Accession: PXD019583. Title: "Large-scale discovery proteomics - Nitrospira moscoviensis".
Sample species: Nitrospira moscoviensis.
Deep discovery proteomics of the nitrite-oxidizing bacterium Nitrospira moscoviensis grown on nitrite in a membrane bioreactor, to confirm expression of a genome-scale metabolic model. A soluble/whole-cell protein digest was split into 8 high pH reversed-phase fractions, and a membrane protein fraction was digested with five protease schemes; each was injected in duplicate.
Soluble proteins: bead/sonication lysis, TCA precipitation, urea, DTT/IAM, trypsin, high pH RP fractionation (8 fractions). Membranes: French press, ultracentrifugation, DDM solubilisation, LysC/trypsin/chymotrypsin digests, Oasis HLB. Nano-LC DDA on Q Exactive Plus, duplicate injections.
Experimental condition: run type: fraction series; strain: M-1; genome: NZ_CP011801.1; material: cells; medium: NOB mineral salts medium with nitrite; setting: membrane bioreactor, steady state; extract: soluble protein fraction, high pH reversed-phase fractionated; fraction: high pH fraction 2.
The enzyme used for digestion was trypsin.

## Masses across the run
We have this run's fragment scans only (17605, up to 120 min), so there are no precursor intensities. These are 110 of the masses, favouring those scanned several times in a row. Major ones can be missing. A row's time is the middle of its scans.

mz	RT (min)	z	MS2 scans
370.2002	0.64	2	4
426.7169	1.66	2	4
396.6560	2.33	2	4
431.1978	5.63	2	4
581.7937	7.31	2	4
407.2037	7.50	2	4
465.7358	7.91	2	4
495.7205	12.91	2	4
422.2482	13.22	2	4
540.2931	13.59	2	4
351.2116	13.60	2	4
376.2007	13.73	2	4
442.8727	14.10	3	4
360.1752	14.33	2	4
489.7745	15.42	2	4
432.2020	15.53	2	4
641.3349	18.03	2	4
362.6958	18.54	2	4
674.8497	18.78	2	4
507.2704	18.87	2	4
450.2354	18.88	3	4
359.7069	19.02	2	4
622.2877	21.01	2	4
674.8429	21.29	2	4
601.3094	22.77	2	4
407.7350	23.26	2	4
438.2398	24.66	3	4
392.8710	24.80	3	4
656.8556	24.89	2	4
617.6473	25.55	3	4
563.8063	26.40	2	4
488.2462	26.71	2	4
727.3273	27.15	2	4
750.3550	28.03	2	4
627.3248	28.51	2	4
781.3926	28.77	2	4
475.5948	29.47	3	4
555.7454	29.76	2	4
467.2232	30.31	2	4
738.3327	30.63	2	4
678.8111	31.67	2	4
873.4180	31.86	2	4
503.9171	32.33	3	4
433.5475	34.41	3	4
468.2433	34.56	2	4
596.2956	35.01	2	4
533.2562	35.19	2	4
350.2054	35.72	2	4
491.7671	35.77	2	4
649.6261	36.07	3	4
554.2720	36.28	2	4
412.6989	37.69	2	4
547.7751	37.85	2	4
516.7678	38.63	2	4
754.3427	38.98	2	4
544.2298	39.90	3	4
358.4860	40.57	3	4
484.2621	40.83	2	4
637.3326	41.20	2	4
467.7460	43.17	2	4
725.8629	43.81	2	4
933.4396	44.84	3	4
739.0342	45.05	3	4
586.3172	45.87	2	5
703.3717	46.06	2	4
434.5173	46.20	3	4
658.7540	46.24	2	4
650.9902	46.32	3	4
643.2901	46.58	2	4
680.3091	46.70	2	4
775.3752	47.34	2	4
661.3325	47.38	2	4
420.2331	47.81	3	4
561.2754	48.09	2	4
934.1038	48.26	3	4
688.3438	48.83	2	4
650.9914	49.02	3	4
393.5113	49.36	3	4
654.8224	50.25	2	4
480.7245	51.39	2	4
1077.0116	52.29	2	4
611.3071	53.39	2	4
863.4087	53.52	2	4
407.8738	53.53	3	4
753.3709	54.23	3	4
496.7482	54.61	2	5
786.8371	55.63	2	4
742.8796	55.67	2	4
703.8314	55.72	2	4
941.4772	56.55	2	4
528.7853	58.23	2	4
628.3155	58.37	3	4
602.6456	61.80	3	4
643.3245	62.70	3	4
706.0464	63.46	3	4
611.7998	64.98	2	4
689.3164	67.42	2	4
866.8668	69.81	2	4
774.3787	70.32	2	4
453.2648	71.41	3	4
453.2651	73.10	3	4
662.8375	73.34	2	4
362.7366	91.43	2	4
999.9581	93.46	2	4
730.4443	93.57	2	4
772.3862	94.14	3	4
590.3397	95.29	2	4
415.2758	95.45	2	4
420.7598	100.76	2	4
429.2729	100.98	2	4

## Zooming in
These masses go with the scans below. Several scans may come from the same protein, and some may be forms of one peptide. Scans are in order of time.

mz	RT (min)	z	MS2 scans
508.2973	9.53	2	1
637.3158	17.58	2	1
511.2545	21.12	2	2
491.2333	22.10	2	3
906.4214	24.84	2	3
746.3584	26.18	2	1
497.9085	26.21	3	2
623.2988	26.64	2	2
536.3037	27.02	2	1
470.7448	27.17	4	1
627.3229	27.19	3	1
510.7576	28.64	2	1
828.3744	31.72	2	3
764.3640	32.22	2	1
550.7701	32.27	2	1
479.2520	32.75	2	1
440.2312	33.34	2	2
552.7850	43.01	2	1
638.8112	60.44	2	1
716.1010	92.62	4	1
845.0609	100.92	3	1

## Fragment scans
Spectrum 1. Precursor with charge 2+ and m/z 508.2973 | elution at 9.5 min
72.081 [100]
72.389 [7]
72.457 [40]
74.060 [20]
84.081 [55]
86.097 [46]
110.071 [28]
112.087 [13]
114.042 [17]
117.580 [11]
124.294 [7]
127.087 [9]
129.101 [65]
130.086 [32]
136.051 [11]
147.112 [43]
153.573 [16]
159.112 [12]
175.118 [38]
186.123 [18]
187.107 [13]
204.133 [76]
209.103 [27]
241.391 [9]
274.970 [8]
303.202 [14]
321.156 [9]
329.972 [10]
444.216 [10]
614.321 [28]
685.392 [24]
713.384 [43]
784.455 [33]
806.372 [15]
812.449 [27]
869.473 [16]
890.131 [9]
Peaks accounted for: 147.112 -> y1, 204.133 -> y2, 303.202 -> y3, 614.321 -> b5, 713.384 -> b6, 812.449 -> b7, 869.473 -> b8, 129.101 -> y1-H2O, 130.086 -> y1-NH3, 186.123 -> y2-H2O, 187.107 -> y2-NH3, 685.392 -> a6, 72.081 -> immonium V, 74.060 -> immonium T, 84.081 -> immonium K-NH3, 112.087 -> immonium R-NH3
Top hit: RQVETVVGK
Chance of being right: 99%
Protein: Dihydrolipoyl dehydrogenase (lpd, A0A0K2GHL2)

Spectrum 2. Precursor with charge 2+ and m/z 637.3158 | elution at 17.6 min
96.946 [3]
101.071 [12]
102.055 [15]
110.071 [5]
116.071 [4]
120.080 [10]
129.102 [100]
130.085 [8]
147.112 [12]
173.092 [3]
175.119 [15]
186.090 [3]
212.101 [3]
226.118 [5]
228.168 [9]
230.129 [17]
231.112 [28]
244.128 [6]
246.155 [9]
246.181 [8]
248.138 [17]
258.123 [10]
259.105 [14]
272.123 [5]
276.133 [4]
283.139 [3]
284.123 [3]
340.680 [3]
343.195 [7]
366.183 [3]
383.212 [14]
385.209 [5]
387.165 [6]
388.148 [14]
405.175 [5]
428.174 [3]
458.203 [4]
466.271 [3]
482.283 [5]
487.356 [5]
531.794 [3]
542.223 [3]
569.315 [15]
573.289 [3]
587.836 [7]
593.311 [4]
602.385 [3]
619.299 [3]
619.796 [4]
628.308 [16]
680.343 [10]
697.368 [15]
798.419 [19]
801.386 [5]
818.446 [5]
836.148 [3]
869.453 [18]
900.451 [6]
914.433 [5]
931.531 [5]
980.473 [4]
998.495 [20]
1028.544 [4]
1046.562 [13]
Peaks accounted for: 175.119 -> y1, 246.155 -> y2, 383.212 -> y3, 482.283 -> y4, 569.315 -> y5, 697.368 -> y6, 798.419 -> y7, 869.453 -> y8, 998.495 -> y9, 573.289 -> y10^2, 276.133 -> b2, 405.175 -> b3, 366.183 -> y3-NH3, 680.343 -> y6-NH3, 340.680 -> y6-NH3^2, 980.473 -> y9-H2O, 258.123 -> b2-H2O, 259.105 -> b2-NH3, 387.165 -> b3-H2O, 388.148 -> b3-NH3, 458.203 -> b4-H2O, 101.071 -> a1, 248.138 -> a2, 628.308 -> precursor-H2O^2, 173.092 -> internal-AT, 102.055 -> immonium E, 110.071 -> immonium H, 120.080 -> immonium F
Top hit: QFEATQSVHAR
Chance of being right: 99%
Protein: Putative regulatory protein FmdB zinc ribbon domain-containing protein (NITMOv2_1099, A0A0K2G9B5)
Further peaks fit a co-eluting peptide: VKDLSEDKIVK (2+, m/z 637.37): 147.112 -> y1, 228.168 -> b2, 246.181 -> y2, 343.195 -> b3, 487.356 -> y4, 602.385 -> y5, 1046.562 -> y9

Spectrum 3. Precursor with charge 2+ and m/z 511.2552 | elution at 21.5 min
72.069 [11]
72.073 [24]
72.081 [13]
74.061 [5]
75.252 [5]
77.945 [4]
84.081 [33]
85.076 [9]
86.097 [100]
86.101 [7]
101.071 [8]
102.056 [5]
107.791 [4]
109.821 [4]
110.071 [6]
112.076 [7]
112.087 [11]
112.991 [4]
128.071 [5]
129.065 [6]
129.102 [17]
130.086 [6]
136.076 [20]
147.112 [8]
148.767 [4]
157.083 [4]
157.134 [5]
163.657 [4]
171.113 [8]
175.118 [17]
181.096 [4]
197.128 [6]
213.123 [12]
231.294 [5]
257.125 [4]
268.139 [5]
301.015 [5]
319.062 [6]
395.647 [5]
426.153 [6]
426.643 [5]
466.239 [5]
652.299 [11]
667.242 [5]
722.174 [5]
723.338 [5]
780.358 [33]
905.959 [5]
Peaks accounted for: 175.118 -> y1, 466.239 -> y3, 652.299 -> y5, 723.338 -> y6, 780.358 -> y7, 129.065 -> b2, 101.071 -> a2, 171.113 -> internal-IG, 86.097 -> immonium L/I, 102.056 -> immonium E, 112.087 -> immonium R-NH3, 136.076 -> immonium Y
Top hit: GAIGAGEYQR
Chance of being right: 99%
Protein: Uncharacterized protein (NITMOv2_1626, A0A0K2GAS9)

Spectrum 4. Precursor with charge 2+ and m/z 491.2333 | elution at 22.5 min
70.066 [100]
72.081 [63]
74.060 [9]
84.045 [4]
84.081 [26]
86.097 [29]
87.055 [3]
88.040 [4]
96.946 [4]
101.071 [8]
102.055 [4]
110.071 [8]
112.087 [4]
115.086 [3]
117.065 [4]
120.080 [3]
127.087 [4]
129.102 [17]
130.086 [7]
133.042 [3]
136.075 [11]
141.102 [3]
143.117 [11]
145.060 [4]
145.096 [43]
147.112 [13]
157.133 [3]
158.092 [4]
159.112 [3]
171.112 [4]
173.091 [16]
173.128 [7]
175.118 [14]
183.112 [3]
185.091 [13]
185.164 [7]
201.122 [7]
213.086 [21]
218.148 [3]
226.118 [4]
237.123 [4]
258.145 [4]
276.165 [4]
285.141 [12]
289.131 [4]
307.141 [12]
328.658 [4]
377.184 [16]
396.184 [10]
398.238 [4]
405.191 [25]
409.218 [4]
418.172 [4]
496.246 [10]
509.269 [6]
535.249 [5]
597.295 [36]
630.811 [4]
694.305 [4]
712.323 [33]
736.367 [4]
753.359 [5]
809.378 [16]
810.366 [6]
Peaks accounted for: 175.118 -> y1, 409.218 -> y3, 496.246 -> y4, 597.295 -> y5, 712.323 -> y6, 809.378 -> y7, 405.191 -> y7^2, 173.091 -> b2, 158.092 -> y1-NH3, 396.184 -> y7-H2O^2, 74.060 -> a1, 145.096 -> a2, 185.091 -> internal-PD-CO, 213.086 -> internal-PD, 70.066 -> immonium P, 88.040 -> immonium D, 112.087 -> immonium R-NH3, 120.080 -> immonium F
Top hit: TAPDTSSFR
Chance of being right: 99%
Protein: DUF481 domain-containing protein (NITMOv2_0200, A0A0K2G6T4)

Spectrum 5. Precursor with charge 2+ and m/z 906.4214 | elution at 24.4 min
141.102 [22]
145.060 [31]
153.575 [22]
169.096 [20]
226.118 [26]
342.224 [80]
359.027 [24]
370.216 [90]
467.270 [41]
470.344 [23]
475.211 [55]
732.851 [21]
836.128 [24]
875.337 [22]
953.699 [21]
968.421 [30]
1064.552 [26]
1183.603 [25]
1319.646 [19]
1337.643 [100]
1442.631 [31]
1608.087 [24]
Peaks accounted for: 475.211 -> y6, 1442.631 -> y16, 370.216 -> b3, 467.270 -> b4, 1064.552 -> b10, 1337.643 -> b13, 145.060 -> y2-H2O, 1319.646 -> b13-H2O, 342.224 -> a3, 141.102 -> internal-PA-CO, 169.096 -> internal-PA, 226.118 -> internal-PAG
Top hit: RNVPPPNTTSASDPAGSGS
Chance of being right: 60%
Protein: Putative regulatory protein FmdB zinc ribbon domain-containing protein (NITMOv2_1099, A0A0K2G9B5), if the peptide is right

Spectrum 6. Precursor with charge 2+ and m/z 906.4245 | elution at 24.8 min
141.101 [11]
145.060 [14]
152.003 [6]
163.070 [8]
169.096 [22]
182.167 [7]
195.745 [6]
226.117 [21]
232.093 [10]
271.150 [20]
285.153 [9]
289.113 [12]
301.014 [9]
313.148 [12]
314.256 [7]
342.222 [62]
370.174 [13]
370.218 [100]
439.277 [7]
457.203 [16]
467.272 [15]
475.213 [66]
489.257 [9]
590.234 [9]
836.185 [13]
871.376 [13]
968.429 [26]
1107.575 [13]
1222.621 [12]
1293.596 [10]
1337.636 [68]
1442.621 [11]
Peaks accounted for: 163.070 -> y2, 475.213 -> y6, 590.234 -> y7, 1442.621 -> y16, 271.150 -> b2, 370.218 -> b3, 467.272 -> b4, 489.257 -> b9^2, 1222.621 -> b12, 1337.636 -> b13, 145.060 -> y2-H2O, 232.093 -> y3-H2O, 289.113 -> y4-H2O, 457.203 -> y6-H2O, 342.222 -> a3, 439.277 -> a4, 141.101 -> internal-PA-CO, 169.096 -> internal-PA, 226.117 -> internal-PAG, 313.148 -> internal-PNT
Top hit: RNVPPPNTTSASDPAGSGS
Chance of being right: 90%
Protein: Putative regulatory protein FmdB zinc ribbon domain-containing protein (NITMOv2_1099, A0A0K2G9B5)

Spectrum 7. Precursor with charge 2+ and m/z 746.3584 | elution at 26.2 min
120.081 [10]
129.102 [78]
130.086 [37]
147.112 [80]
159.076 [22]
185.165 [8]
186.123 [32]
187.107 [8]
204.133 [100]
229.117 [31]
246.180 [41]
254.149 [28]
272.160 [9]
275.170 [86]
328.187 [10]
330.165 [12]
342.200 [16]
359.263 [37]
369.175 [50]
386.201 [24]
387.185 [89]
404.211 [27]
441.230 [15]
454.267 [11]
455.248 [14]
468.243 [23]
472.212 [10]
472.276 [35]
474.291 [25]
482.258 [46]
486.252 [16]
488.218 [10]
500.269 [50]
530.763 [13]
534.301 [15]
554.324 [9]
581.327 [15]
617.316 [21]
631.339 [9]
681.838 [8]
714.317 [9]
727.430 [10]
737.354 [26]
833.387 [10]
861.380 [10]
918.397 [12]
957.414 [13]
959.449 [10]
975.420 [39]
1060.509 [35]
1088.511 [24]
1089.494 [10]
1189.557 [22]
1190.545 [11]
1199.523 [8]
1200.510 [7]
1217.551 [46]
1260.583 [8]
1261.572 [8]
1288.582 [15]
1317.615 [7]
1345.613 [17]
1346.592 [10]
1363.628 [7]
Peaks accounted for: 147.112 -> y1, 204.133 -> y2, 275.170 -> y3, 404.211 -> y4, 631.339 -> y7, 617.316 -> y12^2, 681.838 -> y13^2, 472.212 -> b4, 714.317 -> b6, 861.380 -> b7, 918.397 -> b8, 975.420 -> b9, 488.218 -> b9^2, 1088.511 -> b10, 1217.551 -> b11, 1288.582 -> b12, 1345.613 -> b13, 129.102 -> y1-H2O, 130.086 -> y1-NH3, 186.123 -> y2-H2O, 187.107 -> y2-NH3, 386.201 -> y4-H2O, 387.185 -> y4-NH3, 500.269 -> y5-NH3, 957.414 -> b9-H2O, 1199.523 -> b11-H2O, 1200.510 -> b11-NH3, 833.387 -> a7, 1060.509 -> a10, 1189.557 -> a11, 1260.583 -> a12, 1317.615 -> a13, 737.354 -> precursor-H2O^2, 120.081 -> immonium F
Top hit: EEGRQNFGGIEAGK
Chance of being right: 99%
Protein: Outer membrane protein beta-barrel domain-containing protein (NITMOv2_0306, A0A0K2G798)

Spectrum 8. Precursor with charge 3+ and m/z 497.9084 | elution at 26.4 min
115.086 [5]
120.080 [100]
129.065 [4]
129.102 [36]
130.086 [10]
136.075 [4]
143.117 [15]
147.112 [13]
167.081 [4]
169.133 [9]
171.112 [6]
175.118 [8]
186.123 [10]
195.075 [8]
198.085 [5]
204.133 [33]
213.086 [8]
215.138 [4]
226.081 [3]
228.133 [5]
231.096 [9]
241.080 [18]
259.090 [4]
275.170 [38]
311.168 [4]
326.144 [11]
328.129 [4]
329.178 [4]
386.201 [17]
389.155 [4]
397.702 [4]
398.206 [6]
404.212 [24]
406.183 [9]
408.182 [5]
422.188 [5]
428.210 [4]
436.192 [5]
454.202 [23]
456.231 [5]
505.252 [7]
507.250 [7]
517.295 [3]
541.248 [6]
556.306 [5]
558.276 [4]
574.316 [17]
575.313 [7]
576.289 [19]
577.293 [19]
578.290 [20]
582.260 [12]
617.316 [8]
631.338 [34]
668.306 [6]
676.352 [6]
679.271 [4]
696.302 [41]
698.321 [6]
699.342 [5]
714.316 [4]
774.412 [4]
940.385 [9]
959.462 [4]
Same neutral mass as scan 7, at another charge and at about the same time. Recurring here: that scan's b6, y1, y2, y3, y4, y7 and y12^2.
Peaks accounted for: 147.112 -> y1, 204.133 -> y2, 275.170 -> y3, 404.212 -> y4, 517.295 -> y5, 574.316 -> y6, 631.338 -> y7, 617.316 -> y12^2, 259.090 -> b2, 714.316 -> b6, 129.102 -> y1-H2O, 130.086 -> y1-NH3, 186.123 -> y2-H2O, 386.201 -> y4-H2O, 556.306 -> y6-H2O, 241.080 -> b2-H2O, 454.202 -> b4-H2O, 582.260 -> b5-H2O, 696.302 -> b6-H2O, 422.188 -> b7-H2O^2, 231.096 -> a2, 129.065 -> internal-AG, 143.117 -> internal-GI-CO, 171.112 -> internal-GI, 228.133 -> internal-GGI, 456.231 -> internal-GRQN, 120.080 -> immonium F
Top hit: EEGRQNFGGIEAGK
Chance of being right: 99%
Protein: Outer membrane protein beta-barrel domain-containing protein (NITMOv2_0306, A0A0K2G798)

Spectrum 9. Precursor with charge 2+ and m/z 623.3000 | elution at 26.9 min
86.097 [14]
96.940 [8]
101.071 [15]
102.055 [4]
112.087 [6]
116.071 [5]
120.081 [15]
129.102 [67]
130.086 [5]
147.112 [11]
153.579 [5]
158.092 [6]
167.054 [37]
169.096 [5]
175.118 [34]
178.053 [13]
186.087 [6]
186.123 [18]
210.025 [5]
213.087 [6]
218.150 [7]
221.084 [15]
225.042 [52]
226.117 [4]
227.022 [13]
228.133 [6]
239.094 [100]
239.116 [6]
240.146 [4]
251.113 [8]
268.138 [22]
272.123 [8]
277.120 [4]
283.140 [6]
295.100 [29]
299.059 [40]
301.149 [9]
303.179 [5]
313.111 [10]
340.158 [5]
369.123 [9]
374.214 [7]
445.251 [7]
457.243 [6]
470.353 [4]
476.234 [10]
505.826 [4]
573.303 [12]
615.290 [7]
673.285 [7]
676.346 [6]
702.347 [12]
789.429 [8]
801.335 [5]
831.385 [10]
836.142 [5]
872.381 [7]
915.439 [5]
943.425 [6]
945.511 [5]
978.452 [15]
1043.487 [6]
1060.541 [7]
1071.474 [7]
Peaks accounted for: 175.118 -> y1, 303.179 -> y2, 374.214 -> y3, 445.251 -> y4, 573.303 -> y5, 702.347 -> y6, 831.385 -> y7, 978.452 -> y8, 268.138 -> b2, 673.285 -> b5, 801.335 -> b6, 872.381 -> b7, 943.425 -> b8, 1071.474 -> b9, 158.092 -> y1-NH3, 251.113 -> b2-NH3, 240.146 -> a2, 1043.487 -> a9, 101.071 -> immonium Q, 102.055 -> immonium E, 112.087 -> immonium R-NH3, 120.081 -> immonium F
Top hit: (pyro)-QRFEEQAAQR
Chance of being right: 99%
Protein: Lysine--tRNA ligase (lysU, A0A0K2GCL3)

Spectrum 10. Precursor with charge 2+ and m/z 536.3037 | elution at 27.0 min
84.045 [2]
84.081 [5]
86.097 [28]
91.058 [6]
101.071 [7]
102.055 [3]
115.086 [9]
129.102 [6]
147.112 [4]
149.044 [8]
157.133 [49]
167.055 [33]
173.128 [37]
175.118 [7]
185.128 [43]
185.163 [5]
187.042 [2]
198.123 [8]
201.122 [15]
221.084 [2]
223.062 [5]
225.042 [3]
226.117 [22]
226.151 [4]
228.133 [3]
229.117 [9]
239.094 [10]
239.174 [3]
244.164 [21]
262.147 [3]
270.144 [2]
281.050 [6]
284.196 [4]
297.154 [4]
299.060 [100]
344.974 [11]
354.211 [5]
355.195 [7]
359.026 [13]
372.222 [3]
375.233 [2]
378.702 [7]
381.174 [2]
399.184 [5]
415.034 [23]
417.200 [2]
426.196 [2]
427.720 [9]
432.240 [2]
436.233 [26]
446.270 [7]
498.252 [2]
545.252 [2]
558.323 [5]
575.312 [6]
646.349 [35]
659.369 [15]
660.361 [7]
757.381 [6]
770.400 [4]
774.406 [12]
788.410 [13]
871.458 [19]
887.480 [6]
Peaks accounted for: 147.112 -> y1, 244.164 -> y2, 372.222 -> y3, 558.323 -> y5, 659.369 -> y6, 788.410 -> y7, 887.480 -> y8, 185.128 -> b2, 284.196 -> b3, 129.102 -> y1-H2O, 354.211 -> y3-H2O, 355.195 -> y3-NH3, 770.400 -> y7-H2O, 157.133 -> a2, 84.045 -> immonium E-H2O, 84.081 -> immonium K-NH3, 86.097 -> immonium L/I, 101.071 -> immonium Q, 102.055 -> immonium E
Top hit: ALVETSVQPK
Chance of being right: 99%
Protein: Csm6 6H domain-containing protein (NITMOv2_4618, A0A0K2GJ71)
Further peaks fit a co-eluting peptide: TVPQAEALSR (2+, m/z 536.29): 175.118 -> y1, 201.122 -> b2, 262.147 -> y2, 375.233 -> y3, 446.270 -> y4, 575.312 -> y5, 646.349 -> y6, 774.406 -> y7, 871.458 -> y8

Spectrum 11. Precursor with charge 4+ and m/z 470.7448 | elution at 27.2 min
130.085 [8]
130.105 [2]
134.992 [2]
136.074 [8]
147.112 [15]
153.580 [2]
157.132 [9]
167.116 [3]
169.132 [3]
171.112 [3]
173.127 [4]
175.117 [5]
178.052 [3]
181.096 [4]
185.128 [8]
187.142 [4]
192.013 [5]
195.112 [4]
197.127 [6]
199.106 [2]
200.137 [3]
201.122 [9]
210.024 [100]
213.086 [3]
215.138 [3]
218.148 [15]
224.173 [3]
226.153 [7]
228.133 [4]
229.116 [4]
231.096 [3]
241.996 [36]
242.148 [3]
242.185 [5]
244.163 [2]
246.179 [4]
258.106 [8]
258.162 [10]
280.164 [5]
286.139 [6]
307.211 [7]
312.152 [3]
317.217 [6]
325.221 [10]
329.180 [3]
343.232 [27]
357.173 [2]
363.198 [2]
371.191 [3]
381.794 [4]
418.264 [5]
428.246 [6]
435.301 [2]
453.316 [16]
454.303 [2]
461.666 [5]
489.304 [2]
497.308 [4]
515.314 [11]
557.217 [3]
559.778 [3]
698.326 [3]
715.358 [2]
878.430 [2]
Peaks accounted for: 147.112 -> y1, 218.148 -> y2, 317.217 -> y3, 418.264 -> y4, 515.314 -> y5, 258.162 -> y5^2, 242.185 -> b2, 343.232 -> b3, 715.358 -> b6, 130.085 -> y1-NH3, 200.137 -> y2-H2O, 201.122 -> y2-NH3, 497.308 -> y5-H2O, 224.173 -> b2-H2O, 325.221 -> b3-H2O, 698.326 -> b6-NH3, 136.074 -> immonium Y
Top hit: KLTEQDYKETEPTVAK
Chance of being right: 99%
Protein: DUF4136 domain-containing protein (NITMOv2_0893, A0A0K2G8P2)

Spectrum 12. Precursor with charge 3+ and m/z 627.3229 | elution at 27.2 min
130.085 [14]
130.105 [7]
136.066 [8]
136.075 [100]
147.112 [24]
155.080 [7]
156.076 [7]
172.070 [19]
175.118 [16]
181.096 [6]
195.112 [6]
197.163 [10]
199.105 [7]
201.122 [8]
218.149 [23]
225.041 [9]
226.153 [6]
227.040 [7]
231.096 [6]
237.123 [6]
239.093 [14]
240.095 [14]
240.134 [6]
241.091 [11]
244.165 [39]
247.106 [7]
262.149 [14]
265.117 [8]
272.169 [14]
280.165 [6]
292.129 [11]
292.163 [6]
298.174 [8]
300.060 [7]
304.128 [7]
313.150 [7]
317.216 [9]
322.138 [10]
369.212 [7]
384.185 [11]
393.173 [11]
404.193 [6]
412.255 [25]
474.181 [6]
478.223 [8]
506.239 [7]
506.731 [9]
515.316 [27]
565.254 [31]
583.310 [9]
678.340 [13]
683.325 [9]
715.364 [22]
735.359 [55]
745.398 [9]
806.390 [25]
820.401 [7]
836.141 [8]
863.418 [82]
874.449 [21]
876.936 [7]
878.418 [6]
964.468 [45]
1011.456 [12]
The same neutral mass as scan 11, in a different charge state and at about the same time. The peaks in common include that scan's b6, y1, y2, y3 and y5.
Peaks accounted for: 147.112 -> y1, 218.149 -> y2, 317.216 -> y3, 515.316 -> y5, 745.398 -> y7, 874.449 -> y8, 583.310 -> y10^2, 715.364 -> b6, 878.418 -> b7, 683.325 -> b11^2, 130.085 -> y1-NH3, 201.122 -> y2-NH3, 280.165 -> internal-PTV-H2O, 298.174 -> internal-PTV, 369.212 -> internal-PTVA, 474.181 -> internal-TEQD, 136.075 -> immonium Y
Top hit: KLTEQDYKETEPTVAK
Chance of being right: 99%
Protein: DUF4136 domain-containing protein (NITMOv2_0893, A0A0K2G8P2)
Further peaks fit a co-eluting peptide: AGYTGAGLSSESR (2+, m/z 628.30): 175.118 -> y1, 262.149 -> y2, 292.129 -> b3, 393.173 -> b4, 478.223 -> y4, 565.254 -> y5, 678.340 -> y6, 735.359 -> y7, 806.390 -> y8, 863.418 -> y9, 964.468 -> y10

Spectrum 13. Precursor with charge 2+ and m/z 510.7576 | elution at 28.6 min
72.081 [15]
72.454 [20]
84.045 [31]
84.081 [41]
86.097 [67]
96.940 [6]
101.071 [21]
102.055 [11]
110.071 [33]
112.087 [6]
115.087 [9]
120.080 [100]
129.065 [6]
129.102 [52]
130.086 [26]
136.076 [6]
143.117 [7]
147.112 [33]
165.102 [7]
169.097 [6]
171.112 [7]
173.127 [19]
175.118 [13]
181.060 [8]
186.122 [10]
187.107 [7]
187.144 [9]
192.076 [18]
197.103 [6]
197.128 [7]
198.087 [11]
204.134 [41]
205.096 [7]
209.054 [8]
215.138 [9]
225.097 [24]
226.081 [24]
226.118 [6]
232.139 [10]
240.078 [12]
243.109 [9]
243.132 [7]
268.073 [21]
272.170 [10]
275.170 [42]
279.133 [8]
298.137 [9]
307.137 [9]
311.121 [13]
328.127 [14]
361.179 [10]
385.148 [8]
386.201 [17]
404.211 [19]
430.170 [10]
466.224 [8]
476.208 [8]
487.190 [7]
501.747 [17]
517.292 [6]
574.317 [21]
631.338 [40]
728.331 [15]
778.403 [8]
Relative to scan 7, this peptide measures about 471.20 Da lighter. The peaks in common include scan 7's y1, y2, y3, y4 and y7. Moved by the same mass: scan 7's b6 to 243.109 (b2 here).
Peaks accounted for: 147.112 -> y1, 204.134 -> y2, 275.170 -> y3, 404.211 -> y4, 517.292 -> y5, 574.317 -> y6, 631.338 -> y7, 778.403 -> y8, 243.109 -> b2, 129.102 -> y1-H2O, 130.086 -> y1-NH3, 186.122 -> y2-H2O, 187.107 -> y2-NH3, 386.201 -> y4-H2O, 225.097 -> b2-H2O, 226.081 -> b2-NH3, 430.170 -> b4-NH3, 487.190 -> b5-NH3, 728.331 -> b7-H2O, 101.071 -> a1, 501.747 -> precursor-H2O^2, 129.065 -> internal-AG, 143.117 -> internal-GI-CO, 171.112 -> internal-GI, 205.096 -> internal-FG, 215.138 -> internal-IE-CO, 243.132 -> internal-IE, 84.045 -> immonium E-H2O, 84.081 -> immonium K-NH3, 86.097 -> immonium L/I, 102.055 -> immonium E, 120.080 -> immonium F
Top hit: QNFGGIEAGK
Chance of being right: 99%
Protein: Outer membrane protein beta-barrel domain-containing protein (NITMOv2_0306, A0A0K2G798)

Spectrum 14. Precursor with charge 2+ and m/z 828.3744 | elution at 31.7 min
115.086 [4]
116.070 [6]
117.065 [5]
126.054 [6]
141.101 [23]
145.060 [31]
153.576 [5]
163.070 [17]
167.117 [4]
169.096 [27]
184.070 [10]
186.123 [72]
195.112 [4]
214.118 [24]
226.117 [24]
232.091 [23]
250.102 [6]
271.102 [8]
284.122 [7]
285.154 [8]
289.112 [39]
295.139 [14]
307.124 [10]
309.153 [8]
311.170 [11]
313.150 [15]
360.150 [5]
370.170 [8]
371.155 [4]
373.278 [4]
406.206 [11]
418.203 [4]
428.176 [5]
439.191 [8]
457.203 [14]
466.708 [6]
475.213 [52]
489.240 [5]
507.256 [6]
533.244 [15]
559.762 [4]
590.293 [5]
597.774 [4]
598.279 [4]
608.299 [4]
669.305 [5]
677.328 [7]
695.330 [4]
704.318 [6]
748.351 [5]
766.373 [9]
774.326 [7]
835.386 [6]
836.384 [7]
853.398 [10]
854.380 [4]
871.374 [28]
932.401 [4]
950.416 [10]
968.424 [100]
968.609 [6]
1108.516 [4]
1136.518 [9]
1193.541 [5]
Against scan 6, this peptide measures about 156.10 Da lighter. Recurring here: that scan's y2 and y6. Shifted by that mass: scan 6's b3 to 214.118 (b2 here), b4 to 311.170 (b3 here).
Peaks accounted for: 163.070 -> y2, 250.102 -> y3, 307.124 -> y4, 475.213 -> y6, 214.118 -> b2, 311.170 -> b3, 145.060 -> y2-H2O, 232.091 -> y3-H2O, 289.112 -> y4-H2O, 360.150 -> y5-H2O, 457.203 -> y6-H2O, 186.123 -> a2, 226.117 -> internal-PAG, 284.122 -> internal-DPA, 295.139 -> internal-PNT-H2O, 309.153 -> internal-PPN, 313.150 -> internal-PNT, 370.170 -> internal-PAGSG, 371.155 -> internal-ASDP, 406.206 -> internal-PPPN, 507.256 -> internal-PPPNT, 598.279 -> internal-PPNTTS, 608.299 -> internal-PPPNTT
Top hit: NVPPPNTTSASDPAGSGS
Chance of being right: 90%
Protein: Putative regulatory protein FmdB zinc ribbon domain-containing protein (NITMOv2_1099, A0A0K2G9B5)

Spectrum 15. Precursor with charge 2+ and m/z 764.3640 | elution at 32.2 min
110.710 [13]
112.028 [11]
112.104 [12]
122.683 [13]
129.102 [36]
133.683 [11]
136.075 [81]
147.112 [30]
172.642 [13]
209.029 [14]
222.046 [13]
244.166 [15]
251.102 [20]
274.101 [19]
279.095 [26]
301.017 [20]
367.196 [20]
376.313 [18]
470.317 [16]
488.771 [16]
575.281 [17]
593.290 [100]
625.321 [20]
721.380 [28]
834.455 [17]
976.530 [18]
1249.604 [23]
Peaks accounted for: 147.112 -> y1, 367.196 -> y3, 593.290 -> y5, 721.380 -> y6, 834.455 -> y7, 976.530 -> y9, 488.771 -> y9^2, 625.321 -> y12^2, 279.095 -> b2, 129.102 -> y1-H2O, 575.281 -> y5-H2O, 251.102 -> a2, 274.101 -> internal-SGE, 136.075 -> immonium Y
Top hit: YDSGEAAIKPEGYK
Chance of being right: 99%
Protein: OmpA-like domain-containing protein (NITMOv2_0169, A0A0K2G6X2)

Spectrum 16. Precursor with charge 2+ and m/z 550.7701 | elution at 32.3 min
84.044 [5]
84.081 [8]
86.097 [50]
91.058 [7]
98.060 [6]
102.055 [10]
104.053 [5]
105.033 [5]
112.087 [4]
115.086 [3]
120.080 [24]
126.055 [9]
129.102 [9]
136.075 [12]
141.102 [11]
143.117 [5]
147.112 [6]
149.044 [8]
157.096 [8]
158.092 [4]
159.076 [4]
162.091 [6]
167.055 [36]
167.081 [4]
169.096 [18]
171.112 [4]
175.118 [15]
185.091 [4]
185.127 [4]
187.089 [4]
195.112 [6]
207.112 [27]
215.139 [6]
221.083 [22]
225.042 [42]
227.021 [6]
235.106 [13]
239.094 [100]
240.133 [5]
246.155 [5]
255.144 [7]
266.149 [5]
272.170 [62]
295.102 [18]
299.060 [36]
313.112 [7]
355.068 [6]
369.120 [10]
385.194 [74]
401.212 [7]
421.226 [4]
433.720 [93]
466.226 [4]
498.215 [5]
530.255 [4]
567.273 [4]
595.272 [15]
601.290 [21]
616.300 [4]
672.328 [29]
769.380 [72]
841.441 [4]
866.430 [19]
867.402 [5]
Peaks accounted for: 175.118 -> y1, 272.170 -> y2, 401.212 -> y3, 530.255 -> y4, 601.290 -> y5, 672.328 -> y6, 769.380 -> y7, 385.194 -> y7^2, 866.430 -> y8, 433.720 -> y8^2, 235.106 -> b2, 158.092 -> y1-NH3, 255.144 -> y2-NH3, 207.112 -> a2, 141.102 -> internal-PA-CO, 157.096 -> internal-SP-CO, 167.081 -> internal-SP-H2O, 169.096 -> internal-PA, 185.091 -> internal-SP, 195.112 -> internal-PP, 240.133 -> internal-PAA, 266.149 -> internal-PPA, 466.226 -> internal-PPAAE, 498.215 -> internal-PAAEE, 595.272 -> internal-PPAAEE, 84.044 -> immonium E-H2O, 102.055 -> immonium E, 112.087 -> immonium R-NH3, 120.080 -> immonium F
Top hit: FSPPAAEEPR
Chance of being right: 99%
Protein: OmpA-like domain-containing protein (NITMOv2_0169, A0A0K2G6X2)

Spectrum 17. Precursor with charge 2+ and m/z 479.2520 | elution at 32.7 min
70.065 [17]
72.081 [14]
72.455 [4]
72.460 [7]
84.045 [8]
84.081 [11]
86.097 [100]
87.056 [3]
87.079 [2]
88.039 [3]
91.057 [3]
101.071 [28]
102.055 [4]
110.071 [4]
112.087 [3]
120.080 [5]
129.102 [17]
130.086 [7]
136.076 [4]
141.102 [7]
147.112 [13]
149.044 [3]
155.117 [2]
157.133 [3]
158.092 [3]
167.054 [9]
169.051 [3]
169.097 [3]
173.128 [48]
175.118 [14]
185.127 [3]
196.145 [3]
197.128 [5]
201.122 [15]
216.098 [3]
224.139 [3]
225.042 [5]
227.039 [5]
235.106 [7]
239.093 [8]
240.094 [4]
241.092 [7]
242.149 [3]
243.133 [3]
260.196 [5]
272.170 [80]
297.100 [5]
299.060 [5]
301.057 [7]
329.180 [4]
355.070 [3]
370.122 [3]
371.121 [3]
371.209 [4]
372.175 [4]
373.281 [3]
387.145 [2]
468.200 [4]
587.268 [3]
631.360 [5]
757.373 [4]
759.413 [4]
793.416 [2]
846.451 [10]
Peaks accounted for: 175.118 -> y1, 272.170 -> y2, 757.373 -> y6, 201.122 -> b2, 329.180 -> b3, 158.092 -> y1-NH3, 173.128 -> a2, 242.149 -> internal-LQ, 243.133 -> internal-IE, 70.065 -> immonium P, 84.045 -> immonium E-H2O, 86.097 -> immonium L/I, 88.039 -> immonium D, 101.071 -> immonium Q, 102.055 -> immonium E, 112.087 -> immonium R-NH3
Top hit: SLQIEDPR
Chance of being right: 90%
Protein: Dihydrolipoyl dehydrogenase (lpd, A0A0K2GHL2)

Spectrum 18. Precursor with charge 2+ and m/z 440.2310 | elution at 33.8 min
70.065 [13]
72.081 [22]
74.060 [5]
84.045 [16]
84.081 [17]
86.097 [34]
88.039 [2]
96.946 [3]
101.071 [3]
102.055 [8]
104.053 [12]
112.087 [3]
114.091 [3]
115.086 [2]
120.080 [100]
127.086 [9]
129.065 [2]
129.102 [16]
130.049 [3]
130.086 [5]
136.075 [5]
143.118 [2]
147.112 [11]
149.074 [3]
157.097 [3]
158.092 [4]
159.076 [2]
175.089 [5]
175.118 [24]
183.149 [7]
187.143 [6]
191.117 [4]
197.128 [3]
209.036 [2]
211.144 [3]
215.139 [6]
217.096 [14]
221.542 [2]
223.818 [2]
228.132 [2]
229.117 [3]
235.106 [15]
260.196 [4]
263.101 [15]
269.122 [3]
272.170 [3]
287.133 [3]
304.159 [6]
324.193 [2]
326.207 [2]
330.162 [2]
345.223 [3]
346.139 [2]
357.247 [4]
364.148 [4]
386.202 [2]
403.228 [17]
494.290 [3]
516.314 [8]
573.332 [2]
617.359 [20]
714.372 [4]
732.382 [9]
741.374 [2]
Peaks accounted for: 175.118 -> y1, 304.159 -> y2, 403.228 -> y3, 516.314 -> y4, 617.359 -> y5, 732.382 -> y6, 263.101 -> b2, 364.148 -> b3, 158.092 -> y1-NH3, 287.133 -> y2-NH3, 386.202 -> y3-NH3, 714.372 -> y6-H2O, 346.139 -> b3-H2O, 235.106 -> a2, 187.143 -> internal-TL-CO, 197.128 -> internal-TL-H2O, 215.139 -> internal-TL, 229.117 -> internal-VE, 330.162 -> internal-DTL, 72.081 -> immonium V, 74.060 -> immonium T, 84.045 -> immonium E-H2O, 86.097 -> immonium L/I, 88.039 -> immonium D, 102.055 -> immonium E, 112.087 -> immonium R-NH3, 120.080 -> immonium F
Top hit: FDTLVER
Chance of being right: 99%
Protein: Dihydrolipoyl dehydrogenase (lpd, A0A0K2GHL2)

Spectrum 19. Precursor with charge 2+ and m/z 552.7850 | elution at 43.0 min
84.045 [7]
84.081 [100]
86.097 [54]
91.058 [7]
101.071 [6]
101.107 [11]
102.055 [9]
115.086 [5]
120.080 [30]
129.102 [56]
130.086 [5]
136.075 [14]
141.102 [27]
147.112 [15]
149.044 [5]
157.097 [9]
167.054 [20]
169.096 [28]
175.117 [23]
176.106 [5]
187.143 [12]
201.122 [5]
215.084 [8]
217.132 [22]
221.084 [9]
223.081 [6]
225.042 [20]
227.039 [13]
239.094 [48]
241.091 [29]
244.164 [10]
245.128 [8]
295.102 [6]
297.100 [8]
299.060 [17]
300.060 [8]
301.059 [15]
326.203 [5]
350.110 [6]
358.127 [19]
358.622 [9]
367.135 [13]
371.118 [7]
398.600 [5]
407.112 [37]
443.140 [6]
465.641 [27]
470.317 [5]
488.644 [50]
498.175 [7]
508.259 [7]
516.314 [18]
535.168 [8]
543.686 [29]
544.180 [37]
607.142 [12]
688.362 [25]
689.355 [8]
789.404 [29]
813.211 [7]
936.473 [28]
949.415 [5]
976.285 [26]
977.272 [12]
Peaks accounted for: 175.117 -> y1, 516.314 -> y4, 688.362 -> y6, 789.404 -> y7, 936.473 -> y8, 169.096 -> b2, 508.259 -> y9-H2O^2, 141.102 -> a2, 84.045 -> immonium E-H2O, 86.097 -> immonium L/I, 102.055 -> immonium E, 120.080 -> immonium F
Top hit: APFTGDVIER
Chance of being right: 99%
Protein: Uncharacterized protein (NITMOv2_1626, A0A0K2GAS9)

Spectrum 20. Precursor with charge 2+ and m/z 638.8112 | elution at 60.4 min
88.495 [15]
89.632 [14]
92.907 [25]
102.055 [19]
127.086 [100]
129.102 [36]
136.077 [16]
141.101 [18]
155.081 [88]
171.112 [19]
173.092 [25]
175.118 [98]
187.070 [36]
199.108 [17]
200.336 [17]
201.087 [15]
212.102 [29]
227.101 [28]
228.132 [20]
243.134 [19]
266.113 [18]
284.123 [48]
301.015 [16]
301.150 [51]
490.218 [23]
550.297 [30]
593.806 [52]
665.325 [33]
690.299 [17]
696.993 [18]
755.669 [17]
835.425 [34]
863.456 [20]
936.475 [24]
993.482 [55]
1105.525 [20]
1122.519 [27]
Peaks accounted for: 175.118 -> y1, 550.297 -> y4, 665.325 -> y5, 835.425 -> y7, 936.475 -> y8, 155.081 -> b2, 284.123 -> b3, 266.113 -> b3-H2O, 127.086 -> a2, 171.112 -> internal-AV, 173.092 -> internal-TA, 187.070 -> internal-EG, 199.108 -> internal-PE-CO, 227.101 -> internal-PE, 102.055 -> immonium E
Top hit: GPEGTAVDLFDR
Chance of being right: 99%
Protein: Dihydrolipoyl dehydrogenase (lpd, A0A0K2GHL2)

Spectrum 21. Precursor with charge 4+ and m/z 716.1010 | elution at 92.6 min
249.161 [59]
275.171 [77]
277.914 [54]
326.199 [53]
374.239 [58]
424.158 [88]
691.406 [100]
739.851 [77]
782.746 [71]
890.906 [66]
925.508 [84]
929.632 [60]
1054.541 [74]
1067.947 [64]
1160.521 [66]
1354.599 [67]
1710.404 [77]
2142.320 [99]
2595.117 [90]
Peaks accounted for: 275.171 -> y3, 374.239 -> y4, 691.406 -> y7, 925.508 -> y9, 424.158 -> b4, 739.851 -> b14^2
Top hit: NDGHATINGLRVDDWNASSFGFLVGAK
Chance of being right: 60%
Protein: Outer membrane protein beta-barrel domain-containing protein (NITMOv2_0306, A0A0K2G798), if the peptide is right

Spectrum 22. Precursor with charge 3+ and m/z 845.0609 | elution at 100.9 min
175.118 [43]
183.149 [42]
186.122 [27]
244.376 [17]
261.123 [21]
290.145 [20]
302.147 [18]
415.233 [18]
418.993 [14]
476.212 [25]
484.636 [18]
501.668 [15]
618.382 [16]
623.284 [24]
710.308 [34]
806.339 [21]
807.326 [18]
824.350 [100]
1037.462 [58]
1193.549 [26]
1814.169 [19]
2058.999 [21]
Peaks accounted for: 175.118 -> y1, 290.145 -> y2, 476.212 -> y4, 623.284 -> y5, 710.308 -> y6, 824.350 -> y7, 1037.462 -> y9, 302.147 -> b3, 415.233 -> b4, 1193.549 -> b11, 806.339 -> y7-H2O, 807.326 -> y7-NH3, 261.123 -> internal-PY
Top hit: FGPISPYVNMSFGVNVNSFGEDR
Chance of being right: 90%
Protein: Outer membrane protein beta-barrel domain-containing protein (NITMOv2_0306, A0A0K2G798)

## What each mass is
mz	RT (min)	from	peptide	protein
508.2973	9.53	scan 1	RQVETVVGK	lpd
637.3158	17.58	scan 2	QFEATQSVHAR	Putative regulatory protein FmdB zinc ribbon domain-containing protein (A0A0K2G9B5)
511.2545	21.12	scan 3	GAIGAGEYQR	Uncharacterized protein (A0A0K2GAS9)
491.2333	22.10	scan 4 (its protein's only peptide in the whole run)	TAPDTSSFR	DUF481 domain-containing protein (A0A0K2G6T4) (rests on one peptide)
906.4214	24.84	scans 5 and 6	RNVPPPNTTSASDPAGSGS	Putative regulatory protein FmdB zinc ribbon domain-containing protein (A0A0K2G9B5)
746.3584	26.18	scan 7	EEGRQNFGGIEAGK	Outer membrane protein beta-barrel domain-containing protein (A0A0K2G798)
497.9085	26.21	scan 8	EEGRQNFGGIEAGK	Outer membrane protein beta-barrel domain-containing protein (A0A0K2G798)
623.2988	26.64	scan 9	(pyro)-QRFEEQAAQR	lysU
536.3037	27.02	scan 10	ALVETSVQPK	Csm6 6H domain-containing protein (A0A0K2GJ71)
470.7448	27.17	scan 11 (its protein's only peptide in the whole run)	KLTEQDYKETEPTVAK	DUF4136 domain-containing protein (A0A0K2G8P2) (rests on one peptide)
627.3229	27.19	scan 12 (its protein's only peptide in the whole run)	KLTEQDYKETEPTVAK	DUF4136 domain-containing protein (A0A0K2G8P2) (rests on one peptide)
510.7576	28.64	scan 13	QNFGGIEAGK	Outer membrane protein beta-barrel domain-containing protein (A0A0K2G798)
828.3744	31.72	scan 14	NVPPPNTTSASDPAGSGS	Putative regulatory protein FmdB zinc ribbon domain-containing protein (A0A0K2G9B5)
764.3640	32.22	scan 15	YDSGEAAIKPEGYK	OmpA-like domain-containing protein (A0A0K2G6X2)
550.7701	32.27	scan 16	FSPPAAEEPR	OmpA-like domain-containing protein (A0A0K2G6X2)
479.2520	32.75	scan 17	SLQIEDPR	lpd
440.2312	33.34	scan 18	FDTLVER	lpd
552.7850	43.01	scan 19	APFTGDVIER	Uncharacterized protein (A0A0K2GAS9)
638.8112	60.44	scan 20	GPEGTAVDLFDR	lpd
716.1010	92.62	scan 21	NDGHATINGLRVDDWNASSFGFLVGAK (uncertain)	Outer membrane protein beta-barrel domain-containing protein (A0A0K2G798), if the peptide is right
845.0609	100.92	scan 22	FGPISPYVNMSFGVNVNSFGEDR	Outer membrane protein beta-barrel domain-containing protein (A0A0K2G798)

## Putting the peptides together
- Scans 1, 17, 18 and 20: 4 peptides of Dihydrolipoyl dehydrogenase (lpd, A0A0K2GHL2). These scans cover residues 88-96, 154-161, 235-241 and 255-266 of its 471 residues.
- Scans 2, 6 and 14: 3 peptides of Putative regulatory protein FmdB zinc ribbon domain-containing protein (NITMOv2_1099, A0A0K2G9B5). These scans cover residues 14-24 and 83-101 of its 101 residues. Scan 5 may belong here too.
- Scans 3 and 19: 2 peptides of Uncharacterized protein (NITMOv2_1626, A0A0K2GAS9). These scans cover residues 160-169 and 218-227 of its 406 residues.
- Scans 7, 8, 13 and 22: 3 peptides of Outer membrane protein beta-barrel domain-containing protein (NITMOv2_0306, A0A0K2G798). These scans cover residues 30-43 and 126-148 of its 215 residues. Scan 21 may belong here too.
- Scans 15 and 16: 2 peptides of OmpA-like domain-containing protein (NITMOv2_0169, A0A0K2G6X2). These scans cover residues 151-160 and 315-328 of its 519 residues.